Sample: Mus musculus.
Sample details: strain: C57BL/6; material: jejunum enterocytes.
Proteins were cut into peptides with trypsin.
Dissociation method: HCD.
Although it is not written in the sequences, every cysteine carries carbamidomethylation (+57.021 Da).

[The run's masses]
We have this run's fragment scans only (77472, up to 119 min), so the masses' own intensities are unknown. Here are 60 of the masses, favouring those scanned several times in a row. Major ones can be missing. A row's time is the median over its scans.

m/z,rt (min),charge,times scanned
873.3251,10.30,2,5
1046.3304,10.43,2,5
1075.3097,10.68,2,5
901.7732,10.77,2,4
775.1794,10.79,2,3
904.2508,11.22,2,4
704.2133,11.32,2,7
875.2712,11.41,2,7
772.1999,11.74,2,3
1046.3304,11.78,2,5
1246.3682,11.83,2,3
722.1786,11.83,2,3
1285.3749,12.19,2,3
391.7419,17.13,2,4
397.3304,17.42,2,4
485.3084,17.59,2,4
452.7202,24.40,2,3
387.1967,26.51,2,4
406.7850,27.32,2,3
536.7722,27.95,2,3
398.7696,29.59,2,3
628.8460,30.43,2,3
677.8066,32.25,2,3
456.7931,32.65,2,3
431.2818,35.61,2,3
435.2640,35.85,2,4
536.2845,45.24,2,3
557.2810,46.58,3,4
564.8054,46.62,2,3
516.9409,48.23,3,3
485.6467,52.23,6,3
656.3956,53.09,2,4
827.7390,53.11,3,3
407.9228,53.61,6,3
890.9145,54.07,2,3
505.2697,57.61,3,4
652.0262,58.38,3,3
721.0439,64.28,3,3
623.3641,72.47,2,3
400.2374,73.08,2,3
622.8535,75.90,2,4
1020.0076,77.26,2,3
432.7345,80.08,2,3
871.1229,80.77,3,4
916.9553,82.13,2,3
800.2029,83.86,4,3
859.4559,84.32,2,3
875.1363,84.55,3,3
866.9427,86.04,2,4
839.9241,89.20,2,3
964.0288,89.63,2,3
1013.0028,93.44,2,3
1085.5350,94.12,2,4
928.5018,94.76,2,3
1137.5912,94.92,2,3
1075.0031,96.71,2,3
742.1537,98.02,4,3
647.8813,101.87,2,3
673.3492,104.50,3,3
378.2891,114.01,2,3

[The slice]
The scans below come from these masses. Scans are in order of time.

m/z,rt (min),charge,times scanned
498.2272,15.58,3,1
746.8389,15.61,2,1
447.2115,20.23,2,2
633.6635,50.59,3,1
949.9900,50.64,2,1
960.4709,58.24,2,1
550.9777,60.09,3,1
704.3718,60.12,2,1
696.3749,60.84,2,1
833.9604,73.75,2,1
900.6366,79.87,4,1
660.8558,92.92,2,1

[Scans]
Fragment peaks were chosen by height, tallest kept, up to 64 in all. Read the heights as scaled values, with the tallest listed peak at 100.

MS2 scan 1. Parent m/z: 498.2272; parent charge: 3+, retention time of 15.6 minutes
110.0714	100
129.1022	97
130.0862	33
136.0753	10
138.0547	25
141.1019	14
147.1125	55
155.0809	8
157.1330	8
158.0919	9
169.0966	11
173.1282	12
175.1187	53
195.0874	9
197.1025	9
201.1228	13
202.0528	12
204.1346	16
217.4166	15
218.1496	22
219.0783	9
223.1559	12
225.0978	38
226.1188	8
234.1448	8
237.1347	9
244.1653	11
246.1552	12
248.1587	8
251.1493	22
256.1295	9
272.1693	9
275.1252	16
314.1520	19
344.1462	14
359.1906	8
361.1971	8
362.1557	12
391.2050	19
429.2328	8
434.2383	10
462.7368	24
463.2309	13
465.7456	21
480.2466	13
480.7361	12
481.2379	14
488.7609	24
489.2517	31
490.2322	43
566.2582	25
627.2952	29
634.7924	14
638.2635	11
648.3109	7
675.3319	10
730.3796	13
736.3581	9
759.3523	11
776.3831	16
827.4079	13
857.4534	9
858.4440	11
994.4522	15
Fragment annotation: 147.1125 is y1; 218.1496 is y2; 675.3319 is y6; 994.4522 is y9; 566.2582 is y10++; 634.7924 is y11++; 225.0978 is b2; 362.1557 is b3; 638.2635 is b11++; 129.1022 is y1-H2O; 130.0862 is y1-NH3; 201.1228 is y2-NH3; 344.1462 is b3-H2O; 197.1025 is a2; 110.0714 is imm H
First choice: SHHHGFDADRDAK
Probability correct: 99%
Not ruled out: none close

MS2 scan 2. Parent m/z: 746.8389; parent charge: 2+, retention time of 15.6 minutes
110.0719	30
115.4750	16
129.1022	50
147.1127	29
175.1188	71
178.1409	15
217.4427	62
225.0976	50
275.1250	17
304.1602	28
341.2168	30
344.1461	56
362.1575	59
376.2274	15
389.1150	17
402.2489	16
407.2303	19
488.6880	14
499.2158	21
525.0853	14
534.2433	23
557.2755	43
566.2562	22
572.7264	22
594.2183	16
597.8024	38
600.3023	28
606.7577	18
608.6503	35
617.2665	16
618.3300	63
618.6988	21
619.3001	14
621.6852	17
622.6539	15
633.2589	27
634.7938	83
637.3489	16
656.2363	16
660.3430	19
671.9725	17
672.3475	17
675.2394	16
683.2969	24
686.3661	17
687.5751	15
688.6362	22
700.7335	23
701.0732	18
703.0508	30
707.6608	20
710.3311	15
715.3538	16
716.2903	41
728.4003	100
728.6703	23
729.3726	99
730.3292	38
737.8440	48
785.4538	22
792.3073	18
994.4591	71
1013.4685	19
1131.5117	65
The same neutral mass as scan 1, in a different charge state and at about the same time. The peaks in common include that scan's b2, b3, y1, y9, y10++ and y11++.
Fragment annotation: 147.1127 is y1; 994.4591 is y9; 1131.5117 is y10; 566.2562 is y10++; 634.7938 is y11++; 225.0976 is b2; 362.1575 is b3; 499.2158 is b4; 129.1022 is y1-H2O; 344.1461 is b3-H2O; 110.0719 is imm H
First choice: SHHHGFDADRDAK
Probability correct: 90%
Not ruled out: none close

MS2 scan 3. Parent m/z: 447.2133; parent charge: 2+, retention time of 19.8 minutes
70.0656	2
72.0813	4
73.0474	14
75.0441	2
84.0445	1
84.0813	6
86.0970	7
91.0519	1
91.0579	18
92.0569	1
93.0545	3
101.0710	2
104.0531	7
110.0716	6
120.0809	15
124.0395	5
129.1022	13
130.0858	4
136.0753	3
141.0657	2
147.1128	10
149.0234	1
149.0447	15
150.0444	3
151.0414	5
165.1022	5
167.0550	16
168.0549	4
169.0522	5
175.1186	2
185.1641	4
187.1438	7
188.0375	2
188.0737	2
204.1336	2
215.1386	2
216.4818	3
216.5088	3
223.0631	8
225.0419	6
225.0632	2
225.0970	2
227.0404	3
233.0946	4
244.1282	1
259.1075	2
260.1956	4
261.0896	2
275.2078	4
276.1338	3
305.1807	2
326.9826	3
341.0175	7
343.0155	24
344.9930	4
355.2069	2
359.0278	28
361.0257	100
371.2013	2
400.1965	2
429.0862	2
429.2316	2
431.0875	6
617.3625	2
Fragment annotation: 147.1128 is y1; 371.2013 is y3; 261.0896 is b2; 129.1022 is y1-H2O; 130.0858 is y1-NH3; 233.0946 is a2; 72.0813 is imm V; 84.0445 is imm E-H2O; 84.0813 is imm K-NH3; 104.0531 is imm M; 110.0716 is imm H; 136.0753 is imm Y
First choice: MEYVHSK
Probability correct: 80%
Not ruled out: none close

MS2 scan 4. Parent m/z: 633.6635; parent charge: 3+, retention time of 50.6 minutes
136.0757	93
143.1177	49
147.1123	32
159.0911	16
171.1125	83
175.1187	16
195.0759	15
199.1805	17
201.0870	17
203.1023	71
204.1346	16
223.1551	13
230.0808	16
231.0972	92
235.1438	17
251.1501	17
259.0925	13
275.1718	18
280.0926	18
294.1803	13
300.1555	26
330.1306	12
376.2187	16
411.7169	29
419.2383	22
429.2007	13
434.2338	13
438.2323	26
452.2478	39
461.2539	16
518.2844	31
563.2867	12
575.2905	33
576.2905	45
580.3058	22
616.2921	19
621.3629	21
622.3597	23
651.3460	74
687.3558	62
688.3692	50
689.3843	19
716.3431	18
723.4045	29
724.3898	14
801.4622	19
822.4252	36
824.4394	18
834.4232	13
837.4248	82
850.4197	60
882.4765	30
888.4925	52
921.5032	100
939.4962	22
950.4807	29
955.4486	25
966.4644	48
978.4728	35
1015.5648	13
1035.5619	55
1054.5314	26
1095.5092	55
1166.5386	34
Fragment annotation: 147.1123 is y1; 275.1718 is y2; 376.2187 is y3; 723.4045 is y6; 921.5032 is y8; 461.2539 is y8++; 419.2383 is b3; 687.3558 is b7; 850.4197 is b8; 978.4728 is b9; 452.2478 is y8-H2O++; 235.1438 is a2; 822.4252 is a8; 950.4807 is a9; 136.0757 is imm Y
First choice: YVRPGGGYQPTFSLTQK
Probability correct: 99%
Not ruled out: none close
Further peaks fit a co-eluting peptide: VAEEWAQGTFK, 2+, precursor 633.31. Ions: 171.1125 is b2; 294.1803 is y2; 300.1555 is b3; 580.3058 is y5; 651.3460 is y6; 837.4248 is y7; 966.4644 is y8; 1095.5092 is y9; 1166.5386 is y10

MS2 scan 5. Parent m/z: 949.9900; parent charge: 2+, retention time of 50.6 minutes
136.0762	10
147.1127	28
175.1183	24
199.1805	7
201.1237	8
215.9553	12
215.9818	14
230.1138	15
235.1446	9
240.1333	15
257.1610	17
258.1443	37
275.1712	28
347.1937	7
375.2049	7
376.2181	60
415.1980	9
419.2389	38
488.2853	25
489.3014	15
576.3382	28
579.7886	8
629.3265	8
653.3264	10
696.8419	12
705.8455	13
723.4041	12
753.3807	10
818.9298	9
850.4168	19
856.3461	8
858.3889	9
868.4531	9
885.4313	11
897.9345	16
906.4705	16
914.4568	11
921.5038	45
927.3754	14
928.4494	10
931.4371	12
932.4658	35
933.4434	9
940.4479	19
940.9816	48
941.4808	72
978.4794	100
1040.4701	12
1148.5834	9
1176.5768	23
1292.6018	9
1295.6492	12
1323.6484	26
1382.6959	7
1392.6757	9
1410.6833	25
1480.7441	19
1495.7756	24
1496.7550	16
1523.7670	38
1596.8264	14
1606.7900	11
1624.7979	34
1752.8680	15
Same neutral mass as scan 4, in a different charge state and at about the same time. The peaks in common include scan 4's b3, b8, b9, y1, y2, y3, y6 and y8.
Fragment annotation: 147.1127 is y1; 275.1712 is y2; 376.2181 is y3; 489.3014 is y4; 576.3382 is y5; 723.4041 is y6; 921.5038 is y8; 1480.7441 is y14; 818.9298 is y15++; 868.4531 is y16++; 419.2389 is b3; 850.4168 is b8; 978.4794 is b9; 1176.5768 is b11; 1323.6484 is b12; 1410.6833 is b13; 705.8455 is b13++; 1523.7670 is b14; 1624.7979 is b15; 1752.8680 is b16; 257.1610 is y2-H2O; 258.1443 is y2-NH3; 579.7886 is b11-H2O++; 653.3264 is b12-H2O++; 1392.6757 is b13-H2O; 696.8419 is b13-H2O++; 753.3807 is b14-H2O++; 1606.7900 is b15-H2O; 235.1446 is a2; 1148.5834 is a11; 1295.6492 is a12; 1495.7756 is a14; 1596.8264 is a15; 940.9816 is precursor-H2O++; 941.4808 is precursor-NH3++; 201.1237 is int(SL); 230.1138 is int(TQ); 136.0762 is imm Y
First choice: YVRPGGGYQPTFSLTQK
Probability correct: 99%
Not ruled out: none close

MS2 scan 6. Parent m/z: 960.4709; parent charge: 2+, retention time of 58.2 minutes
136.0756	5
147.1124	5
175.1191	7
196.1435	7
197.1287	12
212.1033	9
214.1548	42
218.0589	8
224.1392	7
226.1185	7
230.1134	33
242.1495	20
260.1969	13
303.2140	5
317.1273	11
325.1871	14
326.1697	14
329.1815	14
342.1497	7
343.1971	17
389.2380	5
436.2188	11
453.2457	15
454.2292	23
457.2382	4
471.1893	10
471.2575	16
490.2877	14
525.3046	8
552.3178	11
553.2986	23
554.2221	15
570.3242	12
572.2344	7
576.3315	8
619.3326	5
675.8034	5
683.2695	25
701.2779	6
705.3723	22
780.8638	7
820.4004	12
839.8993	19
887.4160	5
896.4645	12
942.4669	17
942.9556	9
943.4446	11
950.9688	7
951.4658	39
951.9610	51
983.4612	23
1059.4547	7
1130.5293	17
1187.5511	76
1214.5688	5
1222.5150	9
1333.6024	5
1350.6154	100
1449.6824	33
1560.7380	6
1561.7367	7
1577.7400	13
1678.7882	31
Fragment annotation: 147.1124 is y1; 303.2140 is y2; 576.3315 is y4; 705.3723 is y5; 820.4004 is y6; 983.4612 is y7; 1130.5293 is y8; 1187.5511 is y9; 1350.6154 is y10; 1449.6824 is y11; 1577.7400 is y12; 1678.7882 is y13; 839.8993 is y13++; 242.1495 is b2; 343.1971 is b3; 471.2575 is b4; 570.3242 is b5; 887.4160 is b14++; 780.8638 is y12-NH3++; 224.1392 is b2-H2O; 325.1871 is b3-H2O; 326.1697 is b3-NH3; 453.2457 is b4-H2O; 454.2292 is b4-NH3; 552.3178 is b5-H2O; 553.2986 is b5-NH3; 214.1548 is a2; 951.4658 is precursor-H2O++; 951.9610 is precursor-NH3++; 212.1033 is int(TQ-H2O); 230.1134 is int(TQ); 329.1815 is int(TQV); 136.0756 is imm Y
First choice: QITQVYGFYDECLRK
Probability correct: 99%
Not ruled out: none close

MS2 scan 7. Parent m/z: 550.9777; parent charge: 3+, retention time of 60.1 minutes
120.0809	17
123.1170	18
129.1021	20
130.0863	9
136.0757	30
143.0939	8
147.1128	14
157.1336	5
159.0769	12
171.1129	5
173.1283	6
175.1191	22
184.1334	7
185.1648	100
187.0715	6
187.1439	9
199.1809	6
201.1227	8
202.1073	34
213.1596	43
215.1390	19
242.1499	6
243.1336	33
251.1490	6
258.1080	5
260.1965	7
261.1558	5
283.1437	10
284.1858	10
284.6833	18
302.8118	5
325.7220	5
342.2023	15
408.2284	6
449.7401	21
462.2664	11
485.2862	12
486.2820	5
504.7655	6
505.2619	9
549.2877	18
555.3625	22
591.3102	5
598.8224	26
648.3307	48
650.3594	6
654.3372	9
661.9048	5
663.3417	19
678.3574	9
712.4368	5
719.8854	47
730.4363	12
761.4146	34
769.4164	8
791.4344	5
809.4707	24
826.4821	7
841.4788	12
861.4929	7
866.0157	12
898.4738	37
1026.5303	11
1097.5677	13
Fragment annotation: 175.1191 is y1; 462.2664 is y4; 591.3102 is y5; 648.3307 is y6; 761.4146 is y7; 898.4738 is y8; 449.7401 is y8++; 1026.5303 is y9; 1097.5677 is y10; 549.2877 is y10++; 598.8224 is y11++; 663.3417 is y12++; 719.8854 is y13++; 769.4164 is y14++; 213.1596 is b2; 504.7655 is y9-H2O++; 654.3372 is y12-H2O++; 185.1648 is a2; 159.0769 is int(GE-CO); 171.1129 is int(VA); 173.1283 is int(TV-CO); 187.0715 is int(GE); 201.1227 is int(TV); 215.1390 is int(LE-CO); 243.1336 is int(LE); 251.1490 is int(HL); 342.2023 is int(VLE)
First choice: LVLEVAQHLGESTVR
Probability correct: 99%
Not ruled out: none close

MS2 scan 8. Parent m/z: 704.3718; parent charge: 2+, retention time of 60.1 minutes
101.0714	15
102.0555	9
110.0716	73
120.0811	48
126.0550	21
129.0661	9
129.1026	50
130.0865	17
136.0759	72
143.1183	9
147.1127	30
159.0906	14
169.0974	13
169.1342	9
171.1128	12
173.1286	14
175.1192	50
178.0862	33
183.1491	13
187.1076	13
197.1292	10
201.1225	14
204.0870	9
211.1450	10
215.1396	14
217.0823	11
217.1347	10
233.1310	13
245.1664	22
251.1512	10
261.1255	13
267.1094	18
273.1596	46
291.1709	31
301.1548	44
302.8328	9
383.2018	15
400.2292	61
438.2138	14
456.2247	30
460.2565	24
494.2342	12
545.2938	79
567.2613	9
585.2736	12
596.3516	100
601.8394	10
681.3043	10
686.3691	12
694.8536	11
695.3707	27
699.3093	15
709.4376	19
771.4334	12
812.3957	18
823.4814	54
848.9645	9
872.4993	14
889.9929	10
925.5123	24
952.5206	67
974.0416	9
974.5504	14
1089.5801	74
Fragment annotation: 175.1192 is y1; 400.2292 is y3; 596.3516 is y5; 709.4376 is y6; 823.4814 is y7; 952.5206 is y8; 1089.5801 is y9; 545.2938 is y9++; 601.8394 is y10++; 456.2247 is b3; 585.2736 is b4; 699.3093 is b5; 812.3957 is b6; 383.2018 is y3-NH3; 301.1548 is b2-H2O; 438.2138 is b3-H2O; 567.2613 is b4-H2O; 681.3043 is b5-H2O; 178.0862 is a1; 291.1709 is a2; 695.3707 is precursor-H2O++; 169.1342 is int(PV-CO); 183.1491 is int(LP-CO); 197.1292 is int(PV); 211.1450 is int(LP); 251.1512 is int(LH); 267.1094 is int(HE); 494.2342 is int(LHEN); 101.0714 is imm Q; 102.0555 is imm E; 110.0716 is imm H; 136.0759 is imm Y
First choice: (+42.01)-YLHENLPVPQR
Probability correct: 85%
Not ruled out: none close

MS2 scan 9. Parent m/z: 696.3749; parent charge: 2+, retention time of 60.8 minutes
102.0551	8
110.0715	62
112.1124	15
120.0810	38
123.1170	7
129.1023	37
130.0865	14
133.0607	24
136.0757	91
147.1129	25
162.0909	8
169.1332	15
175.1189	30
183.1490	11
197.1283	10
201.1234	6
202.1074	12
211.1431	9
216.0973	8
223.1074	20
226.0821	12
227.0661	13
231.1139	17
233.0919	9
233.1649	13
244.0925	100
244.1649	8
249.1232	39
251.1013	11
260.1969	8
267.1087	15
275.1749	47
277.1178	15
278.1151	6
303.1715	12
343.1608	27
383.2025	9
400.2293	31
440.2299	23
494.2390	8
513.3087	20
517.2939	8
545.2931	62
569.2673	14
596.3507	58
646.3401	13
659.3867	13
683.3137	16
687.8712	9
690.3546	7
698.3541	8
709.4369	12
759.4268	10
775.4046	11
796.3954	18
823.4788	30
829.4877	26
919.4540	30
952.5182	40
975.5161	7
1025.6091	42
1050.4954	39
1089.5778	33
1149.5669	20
Relative to scan 8, this peptide measures about 15.99 Da lighter. The peaks in common include that scan's y1, y3, y5, y6, y7 and y8. Moved by the same mass: scan 8's b3 to 440.2299, b4 to 569.2673, b5 to 683.3137, b6 to 796.3954.
Fragment annotation: 175.1189 is y1; 400.2293 is y3; 596.3507 is y5; 709.4369 is y6; 823.4788 is y7; 952.5182 is y8; 303.1715 is b2; 440.2299 is b3; 569.2673 is b4; 683.3137 is b5; 796.3954 is b6; 1089.5778 is b9; 545.2931 is b9++; 383.2025 is y3-NH3; 162.0909 is a1; 275.1749 is a2; 687.8712 is precursor-NH3++; 169.1332 is int(PV-CO); 183.1490 is int(LP-CO); 197.1283 is int(PV); 211.1431 is int(LP); 216.0973 is int(EN-CO); 226.0821 is int(EN-H2O); 244.0925 is int(EN); 267.1087 is int(HE); 494.2390 is int(LHEN); 102.0551 is imm E; 110.0715 is imm H; 136.0757 is imm Y
First choice: (+26.02)-YLHENLPVPQR
Probability correct: 80%
Not ruled out: none close

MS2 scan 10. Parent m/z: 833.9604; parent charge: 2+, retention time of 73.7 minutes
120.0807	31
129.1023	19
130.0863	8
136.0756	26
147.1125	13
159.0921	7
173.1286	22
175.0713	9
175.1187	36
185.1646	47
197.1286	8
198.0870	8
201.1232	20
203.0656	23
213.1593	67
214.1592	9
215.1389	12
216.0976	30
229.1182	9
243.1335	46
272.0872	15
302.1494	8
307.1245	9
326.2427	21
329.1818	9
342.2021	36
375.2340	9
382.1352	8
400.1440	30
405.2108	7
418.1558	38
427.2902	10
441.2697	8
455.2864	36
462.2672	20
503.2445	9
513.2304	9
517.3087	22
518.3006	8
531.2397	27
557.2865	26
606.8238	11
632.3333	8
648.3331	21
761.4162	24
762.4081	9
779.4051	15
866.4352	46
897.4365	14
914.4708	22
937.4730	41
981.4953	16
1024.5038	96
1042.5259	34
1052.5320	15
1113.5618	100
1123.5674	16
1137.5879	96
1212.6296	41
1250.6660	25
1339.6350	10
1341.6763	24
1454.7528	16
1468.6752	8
Against scan 7, the neutral mass is about 15.99 Da heavier. Recurring here: scan 7's b2, y1, y4, y6 and y7. Shifted by that mass, divided by the ion's charge: scan 7's y8 to 914.4708, y9 to 1042.5259, y10 to 1113.5618, y10++ to 557.2865, y11++ to 606.8238.
Fragment annotation: 175.1187 is y1; 375.2340 is y3; 462.2672 is y4; 648.3331 is y6; 761.4162 is y7; 914.4708 is y8; 1042.5259 is y9; 1113.5618 is y10; 557.2865 is y10++; 1212.6296 is y11; 606.8238 is y11++; 1341.6763 is y12; 1454.7528 is y13; 213.1593 is b2; 326.2427 is b3; 455.2864 is b4; 897.4365 is y8-NH3; 1024.5038 is y9-H2O; 185.1646 is a2; 427.2902 is a4; 173.1286 is int(TV-CO); 201.1232 is int(TV); 215.1389 is int(LE-CO); 229.1182 is int(EV); 243.1335 is int(LE); 342.2021 is int(VLE); 441.2697 is int(VLEV)
First choice: LVLEVAQH(+15.99)LGESTVR
Probability correct: 90%
Not ruled out: none close

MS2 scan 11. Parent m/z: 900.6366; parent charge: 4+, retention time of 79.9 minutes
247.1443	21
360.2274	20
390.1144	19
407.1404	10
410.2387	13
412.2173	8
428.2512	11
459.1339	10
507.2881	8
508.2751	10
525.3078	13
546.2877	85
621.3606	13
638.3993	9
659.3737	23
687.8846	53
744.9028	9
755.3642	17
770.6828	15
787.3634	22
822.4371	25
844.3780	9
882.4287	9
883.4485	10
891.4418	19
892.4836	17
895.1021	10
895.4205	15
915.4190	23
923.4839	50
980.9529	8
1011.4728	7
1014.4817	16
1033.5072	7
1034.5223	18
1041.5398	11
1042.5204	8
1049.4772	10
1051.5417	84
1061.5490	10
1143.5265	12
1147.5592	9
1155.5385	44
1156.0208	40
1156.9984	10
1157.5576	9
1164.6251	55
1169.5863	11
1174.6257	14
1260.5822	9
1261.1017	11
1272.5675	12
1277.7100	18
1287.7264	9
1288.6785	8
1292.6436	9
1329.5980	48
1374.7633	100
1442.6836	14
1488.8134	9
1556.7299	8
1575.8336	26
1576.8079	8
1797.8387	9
Fragment annotation: 1041.5398 is y8; 1292.6436 is y10; 1797.8387 is y14; 980.9529 is y15++; 1049.4772 is y16++; 1155.5385 is y18++; 770.6828 is y18+++; 1260.5822 is y20++; 895.1021 is y21+++; 1011.4728 is y24+++; 390.1144 is b3-H2O
First choice: EMM(+15.99)CFSDYPIPDHYPNYMHNSQVLEYFR
Probability correct: 60%
Not ruled out: EM(+15.99)MCFSDYPIPDHYPNYMHNSQVLEYFR, 30%
The fragments leave the site open.
Further peaks fit a co-eluting peptide: LLSNPLLQTYLPNSTK, 2+, precursor 901.51. Ions: 428.2512 is b4; 525.3078 is b5; 546.2877 is y5; 659.3737 is y6; 822.4371 is y7; 923.4839 is y8; 1051.5417 is y9; 1164.6251 is y10; 1277.7100 is y11; 1374.7633 is y12; 1488.8134 is y13; 1575.8336 is y14

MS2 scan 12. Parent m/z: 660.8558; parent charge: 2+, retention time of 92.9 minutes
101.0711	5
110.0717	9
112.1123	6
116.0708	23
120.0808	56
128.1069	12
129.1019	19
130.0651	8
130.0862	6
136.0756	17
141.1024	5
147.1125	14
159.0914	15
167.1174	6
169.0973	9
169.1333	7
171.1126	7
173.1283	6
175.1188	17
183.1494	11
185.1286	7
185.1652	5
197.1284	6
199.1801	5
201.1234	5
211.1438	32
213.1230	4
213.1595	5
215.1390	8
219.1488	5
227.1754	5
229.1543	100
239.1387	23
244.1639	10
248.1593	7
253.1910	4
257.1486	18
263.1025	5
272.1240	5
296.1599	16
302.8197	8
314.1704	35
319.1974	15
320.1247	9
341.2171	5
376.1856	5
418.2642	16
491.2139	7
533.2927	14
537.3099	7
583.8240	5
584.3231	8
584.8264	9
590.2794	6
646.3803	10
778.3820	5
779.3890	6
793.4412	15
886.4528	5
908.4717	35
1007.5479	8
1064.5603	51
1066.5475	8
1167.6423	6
Fragment annotation: 147.1125 is y1; 248.1593 is y2; 319.1974 is y3; 418.2642 is y4; 533.2927 is y5; 646.3803 is y6; 793.4412 is y7; 908.4717 is y8; 1007.5479 is y9; 1064.5603 is y10; 257.1486 is b2; 314.1704 is b3; 129.1019 is y1-H2O; 130.0862 is y1-NH3; 239.1387 is b2-H2O; 296.1599 is b3-H2O; 116.0708 is a1; 229.1543 is a2; 171.1126 is int(LG); 263.1025 is int(DF); 272.1240 is int(GVD); 376.1856 is int(DFI); 491.2139 is int(DFID); 120.0808 is imm F
First choice: (+42.01)-TLGVDFIDVATK
Probability correct: 80%
Not ruled out: none close

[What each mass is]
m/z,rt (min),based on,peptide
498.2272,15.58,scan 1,SHHHGFDADRDAK
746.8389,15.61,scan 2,SHHHGFDADRDAK
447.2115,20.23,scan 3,MEYVHSK (uncertain)
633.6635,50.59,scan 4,YVRPGGGYQPTFSLTQK
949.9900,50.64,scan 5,YVRPGGGYQPTFSLTQK
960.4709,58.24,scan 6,QITQVYGFYDECLRK
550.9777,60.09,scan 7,LVLEVAQHLGESTVR
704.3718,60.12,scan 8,(+42.01)-YLHENLPVPQR
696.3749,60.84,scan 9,(+26.02)-YLHENLPVPQR (uncertain)
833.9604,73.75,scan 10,LVLEVAQH(+15.99)LGESTVR
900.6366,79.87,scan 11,EMM(+15.99)CFSDYPIPDHYPNYMHNSQVLEYFR (site uncertain)
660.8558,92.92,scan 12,(+42.01)-TLGVDFIDVATK (uncertain)